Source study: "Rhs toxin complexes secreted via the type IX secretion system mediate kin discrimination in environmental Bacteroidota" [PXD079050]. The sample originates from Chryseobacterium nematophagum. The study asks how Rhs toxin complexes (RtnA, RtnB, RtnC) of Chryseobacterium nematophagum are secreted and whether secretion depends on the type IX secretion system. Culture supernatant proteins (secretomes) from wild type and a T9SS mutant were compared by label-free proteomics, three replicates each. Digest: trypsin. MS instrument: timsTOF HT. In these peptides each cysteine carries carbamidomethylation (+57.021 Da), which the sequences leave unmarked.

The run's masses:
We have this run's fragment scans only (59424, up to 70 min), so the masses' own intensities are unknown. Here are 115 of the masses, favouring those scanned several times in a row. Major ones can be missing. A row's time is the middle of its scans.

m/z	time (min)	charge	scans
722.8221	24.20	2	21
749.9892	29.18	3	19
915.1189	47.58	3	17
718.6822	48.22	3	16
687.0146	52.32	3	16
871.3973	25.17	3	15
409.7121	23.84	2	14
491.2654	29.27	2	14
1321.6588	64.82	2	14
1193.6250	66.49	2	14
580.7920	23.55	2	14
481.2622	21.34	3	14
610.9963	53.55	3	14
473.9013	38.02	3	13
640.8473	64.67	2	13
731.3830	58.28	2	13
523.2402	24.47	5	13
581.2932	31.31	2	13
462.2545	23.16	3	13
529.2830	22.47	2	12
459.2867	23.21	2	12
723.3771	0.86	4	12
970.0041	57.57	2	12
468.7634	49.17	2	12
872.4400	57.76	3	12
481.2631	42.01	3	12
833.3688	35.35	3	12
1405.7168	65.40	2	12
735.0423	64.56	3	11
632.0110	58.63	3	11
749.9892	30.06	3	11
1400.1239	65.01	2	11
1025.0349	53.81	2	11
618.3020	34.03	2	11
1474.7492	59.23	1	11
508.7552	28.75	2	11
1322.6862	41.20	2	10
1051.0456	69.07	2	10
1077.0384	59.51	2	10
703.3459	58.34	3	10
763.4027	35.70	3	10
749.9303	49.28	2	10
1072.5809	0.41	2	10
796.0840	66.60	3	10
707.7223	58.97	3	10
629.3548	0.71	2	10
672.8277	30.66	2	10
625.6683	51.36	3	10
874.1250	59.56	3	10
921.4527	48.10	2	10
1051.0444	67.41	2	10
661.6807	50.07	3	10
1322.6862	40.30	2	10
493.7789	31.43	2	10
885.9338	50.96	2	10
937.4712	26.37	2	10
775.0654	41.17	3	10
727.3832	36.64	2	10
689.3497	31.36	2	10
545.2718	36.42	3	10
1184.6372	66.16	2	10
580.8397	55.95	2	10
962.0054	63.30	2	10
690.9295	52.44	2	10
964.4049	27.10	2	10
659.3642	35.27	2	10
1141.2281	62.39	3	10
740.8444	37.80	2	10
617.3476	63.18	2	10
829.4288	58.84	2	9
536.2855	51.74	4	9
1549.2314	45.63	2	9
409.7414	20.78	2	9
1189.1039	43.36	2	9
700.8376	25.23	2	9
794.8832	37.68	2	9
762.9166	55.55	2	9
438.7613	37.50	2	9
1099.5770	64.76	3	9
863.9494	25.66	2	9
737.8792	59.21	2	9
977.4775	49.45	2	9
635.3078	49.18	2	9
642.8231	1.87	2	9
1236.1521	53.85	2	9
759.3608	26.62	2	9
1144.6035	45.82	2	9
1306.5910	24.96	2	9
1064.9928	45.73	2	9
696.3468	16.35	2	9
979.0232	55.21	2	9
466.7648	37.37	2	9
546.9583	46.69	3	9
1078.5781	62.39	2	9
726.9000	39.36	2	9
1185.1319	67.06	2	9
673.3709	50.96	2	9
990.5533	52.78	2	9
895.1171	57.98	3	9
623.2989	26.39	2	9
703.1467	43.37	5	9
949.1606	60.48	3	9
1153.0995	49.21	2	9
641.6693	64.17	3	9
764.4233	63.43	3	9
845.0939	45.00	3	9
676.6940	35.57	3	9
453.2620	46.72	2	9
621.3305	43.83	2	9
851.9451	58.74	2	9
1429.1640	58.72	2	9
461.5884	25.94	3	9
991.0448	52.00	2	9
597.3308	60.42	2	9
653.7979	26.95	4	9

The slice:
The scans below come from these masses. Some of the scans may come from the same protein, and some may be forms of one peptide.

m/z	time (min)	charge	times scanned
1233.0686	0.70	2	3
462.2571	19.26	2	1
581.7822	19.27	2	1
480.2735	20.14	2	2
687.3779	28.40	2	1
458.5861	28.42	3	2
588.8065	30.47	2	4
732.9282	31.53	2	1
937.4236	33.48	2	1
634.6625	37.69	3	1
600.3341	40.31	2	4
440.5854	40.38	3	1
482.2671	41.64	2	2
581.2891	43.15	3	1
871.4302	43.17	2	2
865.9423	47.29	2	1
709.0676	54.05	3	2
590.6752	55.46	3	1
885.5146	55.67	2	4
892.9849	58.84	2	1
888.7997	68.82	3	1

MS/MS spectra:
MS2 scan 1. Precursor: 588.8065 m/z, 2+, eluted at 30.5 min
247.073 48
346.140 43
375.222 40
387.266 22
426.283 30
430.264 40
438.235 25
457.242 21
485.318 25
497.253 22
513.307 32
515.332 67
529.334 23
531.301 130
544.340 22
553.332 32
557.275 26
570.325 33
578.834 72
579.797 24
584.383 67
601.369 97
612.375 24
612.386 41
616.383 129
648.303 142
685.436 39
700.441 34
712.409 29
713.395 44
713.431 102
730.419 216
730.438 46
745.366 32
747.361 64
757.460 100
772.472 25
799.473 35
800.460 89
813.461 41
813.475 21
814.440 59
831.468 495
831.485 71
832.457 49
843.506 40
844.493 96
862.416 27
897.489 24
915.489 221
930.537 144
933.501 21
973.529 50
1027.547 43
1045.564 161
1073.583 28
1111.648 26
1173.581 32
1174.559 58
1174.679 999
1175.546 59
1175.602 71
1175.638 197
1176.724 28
Leading candidate: MDVTNTQLVR
Assignment confidence: firm, 99%
Protein: NAD-dependent epimerase/dehydratase family protein (D1632_08950, A0A3M7LAF4)
Identified fragments: b2 (247.073) | b3 (346.140) | y3 (387.266) | internal NTQL (457.242) | y4 (515.332) | p-H2O²⁺ (579.797) | y5 (616.383) | y6-H2O (712.409) | y6-NH3 (713.395) | y6 (730.419) | y7-H2O (813.461) | y7-NH3 (814.440) | y7 (831.468) | y8 (930.537) | y9-H2O (1027.547) | y9 (1045.564)
Probable co-eluting peptide: SDESGVGGLNLK (2+, m/z 588.30): y6 (601.369) | y8 (757.460) | y9 (844.493) | y10 (973.529)

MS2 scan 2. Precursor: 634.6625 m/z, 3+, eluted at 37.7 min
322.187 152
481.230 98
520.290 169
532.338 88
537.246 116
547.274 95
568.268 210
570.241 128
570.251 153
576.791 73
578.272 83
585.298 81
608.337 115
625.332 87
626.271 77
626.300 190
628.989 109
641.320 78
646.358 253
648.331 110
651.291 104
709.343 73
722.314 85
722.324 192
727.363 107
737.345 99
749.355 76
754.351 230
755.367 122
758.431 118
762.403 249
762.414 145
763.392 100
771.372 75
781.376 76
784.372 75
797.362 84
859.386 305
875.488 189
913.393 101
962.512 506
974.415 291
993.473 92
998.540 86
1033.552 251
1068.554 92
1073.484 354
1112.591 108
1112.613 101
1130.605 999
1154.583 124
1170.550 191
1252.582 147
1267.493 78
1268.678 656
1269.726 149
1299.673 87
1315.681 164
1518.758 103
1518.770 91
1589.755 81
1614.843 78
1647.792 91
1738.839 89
Leading candidate: QAIADSWPASIDDSVAKK
Assignment confidence: good, 90%
Protein: NAD-dependent epimerase/dehydratase family protein (D1632_08950, A0A3M7LAF4)
Identified fragments: y5 (532.338) | b6-H2O (568.268) | p-NH3³⁺ (628.989) | b7-H2O (754.351) | y7 (762.403) | y8 (875.488) | y9 (962.512) | y10 (1033.552) | y11-H2O (1112.591) | y11 (1130.605) | y12-NH3 (1299.673) | y14 (1518.758) | y15 (1589.755) | b17-NH3 (1738.839)

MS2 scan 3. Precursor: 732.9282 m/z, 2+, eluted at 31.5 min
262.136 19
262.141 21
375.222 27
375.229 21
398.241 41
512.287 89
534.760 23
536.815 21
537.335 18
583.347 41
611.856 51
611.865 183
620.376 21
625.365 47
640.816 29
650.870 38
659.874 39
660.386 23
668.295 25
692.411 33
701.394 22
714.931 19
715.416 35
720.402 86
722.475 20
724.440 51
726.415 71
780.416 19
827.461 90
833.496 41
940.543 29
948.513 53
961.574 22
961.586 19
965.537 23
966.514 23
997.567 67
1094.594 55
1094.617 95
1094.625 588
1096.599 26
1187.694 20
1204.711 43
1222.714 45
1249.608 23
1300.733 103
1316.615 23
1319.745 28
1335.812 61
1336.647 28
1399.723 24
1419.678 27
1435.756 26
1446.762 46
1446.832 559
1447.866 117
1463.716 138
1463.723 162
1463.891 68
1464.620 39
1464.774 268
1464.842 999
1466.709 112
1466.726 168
Leading candidate: EIKPGITTLHLDK
Assignment confidence: firm, 99%
Protein: Methionine aminopeptidase (map, A0A3M7LEL4)
Identified fragments: y2 (262.141) | y3 (375.222) | y4 (512.287) | b10-H2O²⁺ (536.815) | internal PGITTL (583.347) | y11²⁺ (611.865) | b6-H2O (620.376) | y5 (625.365) | b12-H2O²⁺ (650.870) | b12²⁺ (659.874) | y6 (726.415) | y7 (827.461) | y8 (940.543) | y9 (997.567) | y10 (1094.617) | y11-H2O (1204.711) | y11 (1222.714) | b12-H2O (1300.733) | y12 (1335.812) | p (1464.842)

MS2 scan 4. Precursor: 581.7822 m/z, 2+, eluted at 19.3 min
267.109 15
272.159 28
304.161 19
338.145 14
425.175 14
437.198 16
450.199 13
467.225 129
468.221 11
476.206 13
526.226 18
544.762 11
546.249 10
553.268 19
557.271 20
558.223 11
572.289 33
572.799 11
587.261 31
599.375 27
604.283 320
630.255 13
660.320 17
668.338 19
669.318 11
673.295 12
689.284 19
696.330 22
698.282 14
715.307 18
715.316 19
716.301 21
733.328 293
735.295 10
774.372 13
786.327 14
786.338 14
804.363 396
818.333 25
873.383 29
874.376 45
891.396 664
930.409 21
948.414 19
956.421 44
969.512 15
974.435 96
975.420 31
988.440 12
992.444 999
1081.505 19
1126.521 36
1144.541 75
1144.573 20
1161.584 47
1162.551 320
Leading candidate: GITSAEHYER
Assignment confidence: firm, 99%
Protein: NAD-dependent epimerase/dehydratase family protein (D1632_08950, A0A3M7LAF4)
Identified fragments: internal EH (267.109) | b3 (272.159) | y2 (304.161) | internal AEH (338.145) | internal SAEH (425.175) | y7-H2O²⁺ (437.198) | y3-NH3 (450.199) | y3 (467.225) | y9²⁺ (553.268) | y4-NH3 (587.261) | y4 (604.283) | a7 (668.338) | b7 (696.330) | y5-H2O (715.316) | y5-NH3 (716.301) | y5 (733.328) | y6 (804.363) | y7-H2O (873.383) | y7-NH3 (874.376) | y7 (891.396) | y8-H2O (974.435) | y8-NH3 (975.420) | b9 (988.440) | y8 (992.444) | p (1162.551)

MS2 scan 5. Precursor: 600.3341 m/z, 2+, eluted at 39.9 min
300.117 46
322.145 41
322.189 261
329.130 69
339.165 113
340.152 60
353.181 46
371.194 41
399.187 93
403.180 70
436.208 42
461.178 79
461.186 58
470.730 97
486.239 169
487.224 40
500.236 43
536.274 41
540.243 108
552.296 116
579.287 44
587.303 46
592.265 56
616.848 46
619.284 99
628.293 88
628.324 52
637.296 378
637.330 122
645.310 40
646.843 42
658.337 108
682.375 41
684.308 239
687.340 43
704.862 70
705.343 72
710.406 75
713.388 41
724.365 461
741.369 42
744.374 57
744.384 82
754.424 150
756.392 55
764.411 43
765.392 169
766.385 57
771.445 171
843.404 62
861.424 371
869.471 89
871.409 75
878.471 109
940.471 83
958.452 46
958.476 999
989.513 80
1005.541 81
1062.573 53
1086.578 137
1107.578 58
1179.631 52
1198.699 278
Leading candidate: no peptide assigned

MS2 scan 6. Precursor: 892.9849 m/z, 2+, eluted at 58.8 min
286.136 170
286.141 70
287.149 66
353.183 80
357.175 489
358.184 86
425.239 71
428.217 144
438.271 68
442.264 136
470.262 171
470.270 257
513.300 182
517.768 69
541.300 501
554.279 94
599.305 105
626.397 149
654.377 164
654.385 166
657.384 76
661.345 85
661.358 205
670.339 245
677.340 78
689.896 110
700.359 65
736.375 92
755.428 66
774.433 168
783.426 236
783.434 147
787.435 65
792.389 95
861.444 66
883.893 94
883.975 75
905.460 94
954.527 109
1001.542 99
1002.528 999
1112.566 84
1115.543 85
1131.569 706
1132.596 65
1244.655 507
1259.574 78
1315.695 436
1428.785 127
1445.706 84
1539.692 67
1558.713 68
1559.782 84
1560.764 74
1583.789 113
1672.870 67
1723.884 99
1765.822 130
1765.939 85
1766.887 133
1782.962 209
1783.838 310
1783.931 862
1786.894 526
Leading candidate: DGLAIAIEPMINLGTEK
Assignment confidence: firm, 99%
Protein: Methionine aminopeptidase (map, A0A3M7LEL4)
Identified fragments: b3 (286.141) | b4 (357.175) | a5 (442.264) | b5 (470.262) | a6 (513.300) | b6 (541.300) | b7 (654.385) | y6 (661.345) | a8 (755.428) | y7 (774.433) | b8 (783.426) | p-H2O²⁺ (883.975) | y8 (905.460) | y9 (1002.528) | y10 (1131.569) | y11 (1244.655) | y12 (1315.695) | y13 (1428.785)

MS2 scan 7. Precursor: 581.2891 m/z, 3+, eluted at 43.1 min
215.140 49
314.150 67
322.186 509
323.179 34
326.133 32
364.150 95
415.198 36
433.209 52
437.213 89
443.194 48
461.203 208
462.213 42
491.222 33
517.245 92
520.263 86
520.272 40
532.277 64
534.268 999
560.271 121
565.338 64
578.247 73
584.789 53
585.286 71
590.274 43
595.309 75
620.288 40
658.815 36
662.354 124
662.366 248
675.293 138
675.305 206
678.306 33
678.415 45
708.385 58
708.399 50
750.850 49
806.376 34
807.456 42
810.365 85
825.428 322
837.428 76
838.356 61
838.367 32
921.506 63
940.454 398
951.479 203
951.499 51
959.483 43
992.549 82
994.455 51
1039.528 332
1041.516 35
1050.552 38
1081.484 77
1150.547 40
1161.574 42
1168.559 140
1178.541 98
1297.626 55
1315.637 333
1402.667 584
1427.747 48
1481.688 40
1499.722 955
Leading candidate: EIPSFEVDYKPDFR
Assignment confidence: firm, 99%
Protein: NAD-dependent epimerase/dehydratase family protein (D1632_08950, A0A3M7LAF4)
Identified fragments: a2 (215.140) | y2 (322.186) | internal SFE (364.150) | y3 (437.213) | internal PSFE (461.203) | y7-NH3²⁺ (462.213) | y4-NH3 (517.245) | y8²⁺ (520.263) | y4 (534.268) | internal PSFEV (560.271) | y9²⁺ (584.789) | y9²⁺ isotope (585.286) | y5 (662.366) | internal PSFEVD (675.305) | y6 (825.428) | y7 (940.454) | y8 (1039.528) | y9-H2O (1150.547) | y9 (1168.559) | y10-H2O (1297.626) | y10 (1315.637) | y11 (1402.667) | y12-H2O (1481.688) | y12 (1499.722)
Probable co-eluting peptide: GLANEIIFSAK (2+, m/z 581.83): y5 (565.338) | y6 (678.415) | y8 (921.506) | y9 (992.549)

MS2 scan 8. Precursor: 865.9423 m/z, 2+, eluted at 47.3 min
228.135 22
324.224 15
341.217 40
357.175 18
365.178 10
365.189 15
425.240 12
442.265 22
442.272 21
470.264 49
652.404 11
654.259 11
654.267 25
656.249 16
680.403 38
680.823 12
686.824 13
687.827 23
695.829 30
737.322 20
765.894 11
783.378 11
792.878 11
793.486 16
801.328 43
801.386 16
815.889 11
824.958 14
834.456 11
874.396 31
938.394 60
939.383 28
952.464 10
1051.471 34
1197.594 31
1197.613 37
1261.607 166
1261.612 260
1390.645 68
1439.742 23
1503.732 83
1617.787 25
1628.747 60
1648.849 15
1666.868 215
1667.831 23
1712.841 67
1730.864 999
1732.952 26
Leading candidate: LNIEPLLHFCEM[Oxidation]AK
Assignment confidence: firm, 99%
Protein: NAD-dependent epimerase/dehydratase family protein (D1632_08950, A0A3M7LAF4)
Identified fragments: b2 (228.135) | b3 (341.217) | internal NIE (357.175) | y3 (365.189) | a4 (442.265) | b4 (470.264) | a6 (652.404) | y5 (654.259) | b6 (680.403) | y11-H2O²⁺ (686.824) | y11²⁺ (695.829) | b13²⁺ (792.878) | b7 (793.486) | y6 (801.328) | y7 (938.394) | y8 (1051.471) | y10-CH4SO (1197.613) | y10 (1261.607) | y11 (1390.645) | y12-CH4SO (1439.742) | y12 (1503.732) | y13 (1617.787) | p (1730.864)

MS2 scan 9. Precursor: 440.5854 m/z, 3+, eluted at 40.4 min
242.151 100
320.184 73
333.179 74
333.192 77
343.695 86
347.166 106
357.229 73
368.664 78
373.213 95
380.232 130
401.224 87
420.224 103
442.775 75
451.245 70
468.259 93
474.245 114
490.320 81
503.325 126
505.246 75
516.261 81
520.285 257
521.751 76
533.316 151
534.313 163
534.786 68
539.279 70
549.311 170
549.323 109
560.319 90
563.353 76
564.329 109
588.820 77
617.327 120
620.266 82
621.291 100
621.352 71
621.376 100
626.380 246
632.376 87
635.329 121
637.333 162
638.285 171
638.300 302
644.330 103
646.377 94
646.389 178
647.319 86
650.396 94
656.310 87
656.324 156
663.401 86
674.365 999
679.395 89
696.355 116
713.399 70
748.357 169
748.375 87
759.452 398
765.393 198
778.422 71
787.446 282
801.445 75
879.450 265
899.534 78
Leading candidate: SIRYPGLISWK
Assignment confidence: firm, 99%
Protein: NAD-dependent epimerase/dehydratase family protein (D1632_08950, A0A3M7LAF4)
Identified fragments: y2 (333.192) | y6-NH3²⁺ (343.695) | b3 (357.229) | y3 (420.224) | internal RYPG (474.245) | b4 (520.285) | y4 (533.316) | y9²⁺ (560.319) | y5 (646.389) | b6 (674.365) | a7 (759.452) | b7 (787.446)

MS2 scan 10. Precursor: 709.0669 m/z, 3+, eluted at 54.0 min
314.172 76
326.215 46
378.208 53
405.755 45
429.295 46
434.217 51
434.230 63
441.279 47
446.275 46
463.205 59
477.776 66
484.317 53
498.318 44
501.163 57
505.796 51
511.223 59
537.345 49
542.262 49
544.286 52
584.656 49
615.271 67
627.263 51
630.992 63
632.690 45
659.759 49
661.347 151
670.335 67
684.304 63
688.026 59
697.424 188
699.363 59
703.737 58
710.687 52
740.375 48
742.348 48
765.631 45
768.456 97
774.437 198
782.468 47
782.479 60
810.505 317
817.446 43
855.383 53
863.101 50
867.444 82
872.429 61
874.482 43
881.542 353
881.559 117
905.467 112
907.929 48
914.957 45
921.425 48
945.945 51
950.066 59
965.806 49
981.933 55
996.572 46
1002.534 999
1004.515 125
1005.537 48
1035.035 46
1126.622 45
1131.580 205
Compared with scan 6, the neutral mass is about 340.22 Da heavier. Shared peaks include scan 6's y6, y7, y8, y9 and y10. Moved by the same mass: scan 6's b5 to 810.505 (b8 here), b6 to 881.542 (b9 here).
Leading candidate: VIKDGLAIAIEPMINLGTEK
Assignment confidence: good, 90%
Protein: Methionine aminopeptidase (map, A0A3M7LEL4)
Identified fragments: internal AIE (314.172) | b8²⁺ (405.755) | y4 (434.230) | b9²⁺ (441.279) | y6 (661.347) | b7 (697.424) | y7 (774.437) | b8 (810.505) | b9 (881.542) | y8 (905.467) | y9 (1002.534) | y10 (1131.580)

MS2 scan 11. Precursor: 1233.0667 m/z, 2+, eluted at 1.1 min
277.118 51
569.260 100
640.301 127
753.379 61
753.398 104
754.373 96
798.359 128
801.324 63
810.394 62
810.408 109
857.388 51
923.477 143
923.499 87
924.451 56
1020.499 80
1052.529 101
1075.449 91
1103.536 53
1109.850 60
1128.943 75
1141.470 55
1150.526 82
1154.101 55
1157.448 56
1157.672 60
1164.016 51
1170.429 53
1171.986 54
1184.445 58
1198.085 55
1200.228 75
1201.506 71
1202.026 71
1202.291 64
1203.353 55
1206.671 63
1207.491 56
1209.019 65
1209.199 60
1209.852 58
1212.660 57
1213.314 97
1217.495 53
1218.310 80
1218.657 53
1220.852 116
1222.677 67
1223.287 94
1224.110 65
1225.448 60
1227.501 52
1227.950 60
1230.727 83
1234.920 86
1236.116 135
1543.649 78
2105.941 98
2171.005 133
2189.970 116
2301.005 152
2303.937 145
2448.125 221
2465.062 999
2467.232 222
Leading candidate: YIYEALGIENDEEKPFQMEF
Assignment confidence: firm, 99%
Protein: Methionine aminopeptidase (map, A0A3M7LEL4)
Identified fragments: y2-H2O (277.118) | b4 (569.260) | b5 (640.301) | b6 (753.379) | y6 (798.359) | b7 (810.408) | b8 (923.477) | b17²⁺ (1020.499) | b9 (1052.529) | b19²⁺ (1150.526) | b18 (2171.005)

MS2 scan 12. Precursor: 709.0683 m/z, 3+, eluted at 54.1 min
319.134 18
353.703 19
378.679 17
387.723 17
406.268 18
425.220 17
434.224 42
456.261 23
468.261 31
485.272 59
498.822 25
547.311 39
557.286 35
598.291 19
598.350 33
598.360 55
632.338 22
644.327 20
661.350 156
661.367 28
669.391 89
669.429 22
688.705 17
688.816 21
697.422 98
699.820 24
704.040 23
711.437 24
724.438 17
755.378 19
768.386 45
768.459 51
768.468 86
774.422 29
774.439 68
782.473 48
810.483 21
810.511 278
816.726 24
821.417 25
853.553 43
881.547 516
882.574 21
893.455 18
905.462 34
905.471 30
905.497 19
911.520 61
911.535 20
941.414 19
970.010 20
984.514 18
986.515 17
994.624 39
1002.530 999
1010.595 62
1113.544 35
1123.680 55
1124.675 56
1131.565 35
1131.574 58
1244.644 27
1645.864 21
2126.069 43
Same precursor as scan 10 and at about the same time. Shared peaks include that scan's b8, b9, y4, y6, y7, y8, y9 and y10.
Leading candidate: VIKDGLAIAIEPMINLGTEK
Assignment confidence: firm, 99%
Protein: Methionine aminopeptidase (map, A0A3M7LEL4)
Identified fragments: y7²⁺ (387.723) | y4 (434.224) | y5 (547.311) | y10-H2O²⁺ (557.286) | y6-NH3 (644.327) | y6 (661.350) | a7 (669.429) | b7 (697.422) | y7 (774.439) | b8 (810.511) | a9 (853.553) | b9 (881.547) | y8 (905.471) | y9-H2O (984.514) | b10 (994.624) | y9 (1002.530) | y10-H2O (1113.544) | b11 (1123.680) | b11 isotope (1124.675) | y10 (1131.574) | y11 (1244.644)

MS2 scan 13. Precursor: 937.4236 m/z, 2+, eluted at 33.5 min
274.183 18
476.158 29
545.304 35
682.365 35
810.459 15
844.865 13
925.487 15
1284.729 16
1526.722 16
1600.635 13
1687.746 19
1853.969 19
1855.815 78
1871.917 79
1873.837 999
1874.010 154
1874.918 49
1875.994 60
Leading candidate: WCEYYFDKHGVDVR
Assignment confidence: good, 90%
Protein: NAD-dependent epimerase/dehydratase family protein (D1632_08950, A0A3M7LAF4)
Identified fragments: y2 (274.183) | b3 (476.158) | y5 (545.304) | y6 (682.365) | y7 (810.459) | y8 (925.487) | b12 (1600.635) | y13 (1687.746) | p (1873.837)

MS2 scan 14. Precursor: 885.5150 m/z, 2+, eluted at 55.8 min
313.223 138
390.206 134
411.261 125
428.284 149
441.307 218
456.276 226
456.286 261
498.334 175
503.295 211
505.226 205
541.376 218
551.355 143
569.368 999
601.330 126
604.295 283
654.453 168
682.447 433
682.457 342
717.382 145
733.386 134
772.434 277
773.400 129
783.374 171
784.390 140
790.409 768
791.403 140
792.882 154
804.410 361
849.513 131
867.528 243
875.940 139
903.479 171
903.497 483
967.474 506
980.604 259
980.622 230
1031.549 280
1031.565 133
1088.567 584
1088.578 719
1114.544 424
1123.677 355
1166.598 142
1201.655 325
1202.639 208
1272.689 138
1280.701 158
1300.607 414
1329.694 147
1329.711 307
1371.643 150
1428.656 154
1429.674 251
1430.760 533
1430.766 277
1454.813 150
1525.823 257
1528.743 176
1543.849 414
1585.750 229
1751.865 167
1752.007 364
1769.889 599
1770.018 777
Leading candidate: ILITGALGQIGTELTNR
Assignment confidence: firm, 99%
Protein: NAD-dependent epimerase/dehydratase family protein (D1632_08950, A0A3M7LAF4)
Identified fragments: y3 (390.206) | b4 (441.307) | b5 (498.334) | y4 (503.295) | b6-H2O (551.355) | b6 (569.368) | y11²⁺ (601.330) | a7 (654.453) | b7 (682.447) | y6 (733.386) | y15²⁺ (772.434) | y7 (790.409) | b9-H2O (849.513) | b9 (867.528) | y8 (903.497) | b10 (980.622) | y9 (1031.549) | y10 (1088.567) | y11 (1201.655) | y12 (1272.689) | y13 (1329.711) | y14 (1430.760) | y15-H2O (1525.823) | y15 (1543.849) | p (1770.018)
Probable co-eluting peptide: ALGVGADAFYSLVDNEK (2+, m/z 884.94): y4 (505.226) | y5 (604.295) | y6 (717.382) | y7 (804.410) | y8 (967.474) | y9 (1114.544) | y11 (1300.607) | y12 (1371.643) | y13 (1428.656)

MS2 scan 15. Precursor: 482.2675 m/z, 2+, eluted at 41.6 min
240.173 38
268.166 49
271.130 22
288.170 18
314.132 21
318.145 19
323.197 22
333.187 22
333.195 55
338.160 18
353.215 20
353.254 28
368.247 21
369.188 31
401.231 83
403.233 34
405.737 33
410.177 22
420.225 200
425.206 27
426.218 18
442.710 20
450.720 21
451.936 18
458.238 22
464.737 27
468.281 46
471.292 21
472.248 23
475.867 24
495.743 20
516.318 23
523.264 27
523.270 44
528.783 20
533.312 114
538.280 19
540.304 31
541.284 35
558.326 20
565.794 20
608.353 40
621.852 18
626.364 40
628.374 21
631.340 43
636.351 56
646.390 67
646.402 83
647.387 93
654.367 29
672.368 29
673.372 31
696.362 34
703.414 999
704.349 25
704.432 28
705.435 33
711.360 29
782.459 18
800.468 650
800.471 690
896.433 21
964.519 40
Relative to scan 9, this peptide measures about 356.21 Da lighter. The peaks in common include that scan's y2, y3, y4 and y5. Shifted by that mass: scan 9's b6 to 318.145 (b3 here).
Leading candidate: YPGLISWK
Assignment confidence: firm, 99%
Protein: NAD-dependent epimerase/dehydratase family protein (D1632_08950, A0A3M7LAF4)
Identified fragments: internal PGL (268.166) | b3 (318.145) | y2 (333.195) | y3 (420.225) | internal PGLIS (468.281) | y4 (533.312) | y5-H2O (628.374) | b6 (631.340) | y5 (646.390) | y6 (703.414) | y7-H2O (782.459) | y7 (800.468)

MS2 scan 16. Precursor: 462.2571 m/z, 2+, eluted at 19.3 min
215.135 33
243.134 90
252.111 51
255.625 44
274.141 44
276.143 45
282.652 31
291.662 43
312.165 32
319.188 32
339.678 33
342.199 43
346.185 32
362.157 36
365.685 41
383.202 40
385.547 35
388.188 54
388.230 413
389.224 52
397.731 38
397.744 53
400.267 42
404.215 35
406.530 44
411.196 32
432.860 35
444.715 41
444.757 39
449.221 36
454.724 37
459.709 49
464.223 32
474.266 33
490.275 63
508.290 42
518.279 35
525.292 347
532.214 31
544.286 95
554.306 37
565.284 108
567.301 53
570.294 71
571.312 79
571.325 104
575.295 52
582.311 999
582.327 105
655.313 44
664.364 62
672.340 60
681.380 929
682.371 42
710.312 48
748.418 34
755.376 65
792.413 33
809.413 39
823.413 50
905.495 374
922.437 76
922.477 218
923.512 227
Leading candidate: ELVGHGVGR
Assignment confidence: firm, 99%
Protein: Methionine aminopeptidase (map, A0A3M7LEL4)
Identified fragments: a2 (215.135) | b2 (243.134) | internal GHG (252.111) | y6²⁺ (291.662) | b3 (342.199) | y4 (388.230) | y8-NH3²⁺ (389.224) | y8²⁺ (397.731) | b5-H2O (518.279) | y5 (525.292) | y6-NH3 (565.284) | b6-H2O (575.295) | y6 (582.311) | y7-NH3 (664.364) | y7 (681.380) | p (923.512)

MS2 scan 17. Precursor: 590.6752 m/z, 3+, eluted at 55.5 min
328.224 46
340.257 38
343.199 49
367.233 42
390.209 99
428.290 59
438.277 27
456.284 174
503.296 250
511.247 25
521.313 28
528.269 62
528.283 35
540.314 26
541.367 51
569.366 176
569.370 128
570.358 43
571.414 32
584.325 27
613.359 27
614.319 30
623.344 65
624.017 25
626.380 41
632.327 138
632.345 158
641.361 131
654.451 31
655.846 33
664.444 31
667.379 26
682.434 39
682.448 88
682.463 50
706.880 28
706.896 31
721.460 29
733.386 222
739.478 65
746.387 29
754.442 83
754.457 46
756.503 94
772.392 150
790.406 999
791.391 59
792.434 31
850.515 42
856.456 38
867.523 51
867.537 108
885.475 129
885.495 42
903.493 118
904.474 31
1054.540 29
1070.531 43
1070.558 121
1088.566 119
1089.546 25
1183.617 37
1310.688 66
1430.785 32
Same neutral mass as scan 14, at another charge and at about the same time. The peaks in common include that scan's b9, y3, y4, y6, y7, y8, y10 and y14.
Leading candidate: ILITGALGQIGTELTNR
Assignment confidence: firm, 99%
Protein: NAD-dependent epimerase/dehydratase family protein (D1632_08950, A0A3M7LAF4)
Identified fragments: internal LIT (328.224) | b3 (340.257) | internal ITGA (343.199) | y3 (390.209) | y4 (503.296) | a6 (541.367) | b6 (569.366) | y5-H2O (614.319) | y5 (632.327) | a7 (654.451) | b7-H2O (664.444) | b7 (682.448) | y14-H2O²⁺ (706.880) | b8-H2O (721.460) | y6 (733.386) | b8 (739.478) | y7-H2O (772.392) | y7 (790.406) | b9-NH3 (850.515) | b9 (867.523) | y8-H2O (885.475) | y8 (903.493) | y10-H2O (1070.558) | y10 (1088.566) | y14 (1430.785)

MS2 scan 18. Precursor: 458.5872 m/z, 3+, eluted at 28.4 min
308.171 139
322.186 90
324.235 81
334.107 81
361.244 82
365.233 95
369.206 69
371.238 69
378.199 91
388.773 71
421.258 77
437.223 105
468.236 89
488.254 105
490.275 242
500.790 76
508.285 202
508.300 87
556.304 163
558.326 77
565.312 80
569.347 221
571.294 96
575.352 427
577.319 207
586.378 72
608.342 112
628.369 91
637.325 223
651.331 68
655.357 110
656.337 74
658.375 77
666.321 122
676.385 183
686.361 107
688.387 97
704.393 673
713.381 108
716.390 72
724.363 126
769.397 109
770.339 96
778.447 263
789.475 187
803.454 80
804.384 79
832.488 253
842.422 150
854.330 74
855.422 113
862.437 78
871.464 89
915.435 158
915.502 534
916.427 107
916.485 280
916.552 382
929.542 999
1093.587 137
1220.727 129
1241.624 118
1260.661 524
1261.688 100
Leading candidate: LMEAPKESITVR
Assignment confidence: firm, 99%
Protein: NAD-dependent epimerase/dehydratase family protein (D1632_08950, A0A3M7LAF4)
Identified fragments: y9²⁺ (500.790) | y10-H2O²⁺ (556.304) | y5-NH3 (558.326) | y10²⁺ (565.312) | y5 (575.352) | y6 (704.393) | y7 (832.488) | y8 (929.542) | y11 (1260.661)
Probable co-eluting peptide: HGISIFNK (2+, m/z 458.25): b3 (308.171) | b5 (508.285) | y5 (608.342) | b6 (655.357) | b7 (769.397) | y7 (778.447)

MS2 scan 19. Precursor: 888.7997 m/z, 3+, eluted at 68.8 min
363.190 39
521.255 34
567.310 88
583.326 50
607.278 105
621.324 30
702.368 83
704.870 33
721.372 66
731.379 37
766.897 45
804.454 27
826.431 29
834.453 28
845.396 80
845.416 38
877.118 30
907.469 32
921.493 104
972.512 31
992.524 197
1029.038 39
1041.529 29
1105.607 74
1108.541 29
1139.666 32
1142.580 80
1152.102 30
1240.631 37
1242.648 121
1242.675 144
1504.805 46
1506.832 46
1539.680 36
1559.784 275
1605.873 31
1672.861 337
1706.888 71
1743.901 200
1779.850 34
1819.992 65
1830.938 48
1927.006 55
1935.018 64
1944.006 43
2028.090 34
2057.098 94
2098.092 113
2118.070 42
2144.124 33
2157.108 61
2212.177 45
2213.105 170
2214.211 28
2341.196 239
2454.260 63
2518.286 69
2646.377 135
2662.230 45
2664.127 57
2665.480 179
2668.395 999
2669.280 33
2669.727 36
Leading candidate: [Gln->pyro-Glu]-QVIKDYDITTVYHLASLLSGTSEK
Assignment confidence: firm, 99%
Protein: NAD-dependent epimerase/dehydratase family protein (D1632_08950, A0A3M7LAF4)
Identified fragments: y3 (363.190) | y5 (521.255) | b5 (567.310) | b11-H2O²⁺ (621.324) | y7 (721.372) | y8 (834.453) | b7 (845.396) | b16-NH3²⁺ (907.469) | y9 (921.493) | b17²⁺ (972.512) | y10 (992.524) | b18²⁺ (1029.038) | b9-H2O (1041.529) | y11 (1105.607) | b10-H2O (1142.580) | b11-NH3 (1242.648) | y12 (1242.675) | y14 (1504.805) | b13 (1559.784) | y15 (1605.873) | b14 (1672.861) | y16 (1706.888) | b15 (1743.901) | y17 (1819.992) | b16 (1830.938) | b17-NH3 (1927.006) | y18 (1935.018) | b17 (1944.006) | b18 (2057.098) | y19 (2098.092) | b19 (2144.124) | y20 (2213.105) | y21 (2341.196) | y22 (2454.260) | b23 (2518.286)

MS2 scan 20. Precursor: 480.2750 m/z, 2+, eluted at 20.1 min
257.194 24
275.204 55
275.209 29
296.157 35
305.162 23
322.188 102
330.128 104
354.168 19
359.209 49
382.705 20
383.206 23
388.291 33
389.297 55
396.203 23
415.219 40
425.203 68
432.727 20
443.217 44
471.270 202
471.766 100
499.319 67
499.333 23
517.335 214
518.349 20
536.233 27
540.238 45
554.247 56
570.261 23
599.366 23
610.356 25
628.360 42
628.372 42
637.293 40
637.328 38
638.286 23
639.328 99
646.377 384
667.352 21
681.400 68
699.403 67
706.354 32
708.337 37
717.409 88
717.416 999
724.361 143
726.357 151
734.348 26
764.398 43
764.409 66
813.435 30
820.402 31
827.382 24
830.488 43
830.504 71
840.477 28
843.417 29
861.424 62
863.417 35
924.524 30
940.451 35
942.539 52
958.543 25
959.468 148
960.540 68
Leading candidate: ELAEEIKK
Assignment confidence: firm, 99%
Protein: NAD-dependent epimerase/dehydratase family protein (D1632_08950, A0A3M7LAF4)
Identified fragments: y2 (275.209) | b3-H2O (296.157) | internal AEE (330.128) | y6²⁺ (359.209) | y3 (388.291) | a4 (415.219) | b4-H2O (425.203) | b4 (443.217) | p-H2O²⁺ (471.270) | p-NH3²⁺ (471.766) | y4-H2O (499.319) | y4 (517.335) | b5-H2O (554.247) | y5-H2O (628.372) | y5 (646.377) | y6-H2O (699.403) | y6 (717.416) | b7 (813.435) | y7 (830.504)

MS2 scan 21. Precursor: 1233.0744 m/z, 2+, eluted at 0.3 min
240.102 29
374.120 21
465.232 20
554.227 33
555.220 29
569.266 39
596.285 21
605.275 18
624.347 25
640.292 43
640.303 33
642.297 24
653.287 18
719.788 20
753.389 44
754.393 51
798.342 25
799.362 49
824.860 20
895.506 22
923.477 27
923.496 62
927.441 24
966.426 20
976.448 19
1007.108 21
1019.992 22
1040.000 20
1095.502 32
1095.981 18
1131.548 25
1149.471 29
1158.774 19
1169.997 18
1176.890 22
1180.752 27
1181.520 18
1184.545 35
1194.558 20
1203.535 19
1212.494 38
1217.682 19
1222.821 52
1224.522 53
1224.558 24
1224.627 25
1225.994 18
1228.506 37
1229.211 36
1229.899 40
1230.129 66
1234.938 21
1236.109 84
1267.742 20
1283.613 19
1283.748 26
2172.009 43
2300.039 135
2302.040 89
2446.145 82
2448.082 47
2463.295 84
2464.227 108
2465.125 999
Same precursor as scan 11. Shared peaks include that scan's b4, b5, b6, b8 and y6.
Leading candidate: YIYEALGIENDEEKPFQMEF
Assignment confidence: good, 90%
Protein: Methionine aminopeptidase (map, A0A3M7LEL4)
Identified fragments: y4 (554.227) | b4 (569.266) | b5 (640.303) | b6 (753.389) | y6 (798.342) | a8 (895.506) | b8 (923.496) | y9 (1184.545) | p-NH3²⁺ (1224.558) | y18-NH3 (2172.009) | b19 (2300.039) | y19 (2302.040)

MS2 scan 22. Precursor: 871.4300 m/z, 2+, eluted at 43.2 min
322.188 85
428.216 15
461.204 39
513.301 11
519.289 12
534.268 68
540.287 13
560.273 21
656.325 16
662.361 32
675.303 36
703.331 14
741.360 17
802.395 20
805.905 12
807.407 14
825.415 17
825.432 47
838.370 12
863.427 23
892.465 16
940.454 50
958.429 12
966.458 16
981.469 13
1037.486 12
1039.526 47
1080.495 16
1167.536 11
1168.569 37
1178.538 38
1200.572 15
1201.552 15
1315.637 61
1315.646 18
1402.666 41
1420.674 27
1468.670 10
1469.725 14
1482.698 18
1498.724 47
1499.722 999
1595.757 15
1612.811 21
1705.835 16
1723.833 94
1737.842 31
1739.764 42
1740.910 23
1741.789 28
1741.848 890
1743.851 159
The same neutral mass as scan 7, at another charge and at about the same time. The peaks in common include scan 7's y5, y6, y7, y8, y9, y10, y11 and y12.
Leading candidate: EIPSFEVDYKPDFR
Assignment confidence: firm, 99%
Protein: NAD-dependent epimerase/dehydratase family protein (D1632_08950, A0A3M7LAF4)
Identified fragments: y2 (322.188) | internal PSFE (461.204) | y4 (534.268) | internal PSFEV (560.273) | y5 (662.361) | internal PSFEVD (675.303) | b6 (703.331) | y12-H2O²⁺ (741.360) | b7 (802.395) | y6-H2O (807.407) | y6 (825.432) | y7 (940.454) | y8 (1039.526) | b9 (1080.495) | y9 (1168.569) | y10 (1315.637) | y11 (1402.666) | b12 (1420.674) | y12-NH3 (1482.698) | y12 (1499.722) | y13-NH3 (1595.757) | y13 (1612.811) | p (1741.848)

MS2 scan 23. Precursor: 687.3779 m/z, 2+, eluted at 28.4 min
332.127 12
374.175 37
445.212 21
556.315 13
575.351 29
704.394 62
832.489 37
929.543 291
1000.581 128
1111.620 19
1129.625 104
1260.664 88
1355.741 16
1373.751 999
Same neutral mass as scan 18, in a different charge state and at about the same time. The peaks in common include scan 18's y5, y6, y7, y8 and y11.
Leading candidate: LMEAPKESITVR
Assignment confidence: firm, 99%
Protein: NAD-dependent epimerase/dehydratase family protein (D1632_08950, A0A3M7LAF4)
Identified fragments: internal MEA (332.127) | b3 (374.175) | b4 (445.212) | y10-H2O²⁺ (556.315) | y5 (575.351) | y6 (704.394) | y7 (832.489) | y8 (929.543) | y9 (1000.581) | y10-H2O (1111.620) | y10 (1129.625) | y11 (1260.664) | p (1373.751)

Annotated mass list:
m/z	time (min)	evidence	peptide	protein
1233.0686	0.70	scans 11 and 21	YIYEALGIENDEEKPFQMEF	map
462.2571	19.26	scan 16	ELVGHGVGR	map
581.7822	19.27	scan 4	GITSAEHYER	NAD-dependent epimerase/dehydratase family protein (A0A3M7LAF4)
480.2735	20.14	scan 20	ELAEEIKK	NAD-dependent epimerase/dehydratase family protein (A0A3M7LAF4)
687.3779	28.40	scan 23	LMEAPKESITVR	NAD-dependent epimerase/dehydratase family protein (A0A3M7LAF4)
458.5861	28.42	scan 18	LMEAPKESITVR	NAD-dependent epimerase/dehydratase family protein (A0A3M7LAF4)
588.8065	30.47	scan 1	MDVTNTQLVR	NAD-dependent epimerase/dehydratase family protein (A0A3M7LAF4)
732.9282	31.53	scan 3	EIKPGITTLHLDK	map
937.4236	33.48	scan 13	WCEYYFDKHGVDVR	NAD-dependent epimerase/dehydratase family protein (A0A3M7LAF4)
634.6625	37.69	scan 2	QAIADSWPASIDDSVAKK	NAD-dependent epimerase/dehydratase family protein (A0A3M7LAF4)
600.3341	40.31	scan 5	unlabelled	-
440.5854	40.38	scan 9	SIRYPGLISWK	NAD-dependent epimerase/dehydratase family protein (A0A3M7LAF4)
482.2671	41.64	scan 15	YPGLISWK	NAD-dependent epimerase/dehydratase family protein (A0A3M7LAF4)
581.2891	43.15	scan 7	EIPSFEVDYKPDFR	NAD-dependent epimerase/dehydratase family protein (A0A3M7LAF4)
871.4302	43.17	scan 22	EIPSFEVDYKPDFR	NAD-dependent epimerase/dehydratase family protein (A0A3M7LAF4)
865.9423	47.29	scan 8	LNIEPLLHFCEM[Oxidation]AK	NAD-dependent epimerase/dehydratase family protein (A0A3M7LAF4)
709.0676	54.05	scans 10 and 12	VIKDGLAIAIEPMINLGTEK	map
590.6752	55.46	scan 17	ILITGALGQIGTELTNR	NAD-dependent epimerase/dehydratase family protein (A0A3M7LAF4)
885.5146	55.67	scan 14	ILITGALGQIGTELTNR	NAD-dependent epimerase/dehydratase family protein (A0A3M7LAF4)
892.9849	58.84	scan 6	DGLAIAIEPMINLGTEK	map
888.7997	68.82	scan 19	[Gln->pyro-Glu]-QVIKDYDITTVYHLASLLSGTSEK	NAD-dependent epimerase/dehydratase family protein (A0A3M7LAF4)

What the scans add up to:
- Scans 1, 2, 4, 7, 8, 9, 13, 14, 15, 17, 18, 19, 20, 22 and 23: 12 peptides of NAD-dependent epimerase/dehydratase family protein (D1632_08950, A0A3M7LAF4). These scans cover residues 8-24, 45-88, 96-109, 156-180, 229-240 and 254-293 of its 321 residues.
- Scans 3, 6, 10, 11, 12, 16 and 21: 5 peptides of Methionine aminopeptidase (map, A0A3M7LEL4). These scans cover residues 30-42, 164-172, 191-210 and 250-269 of its 269 residues.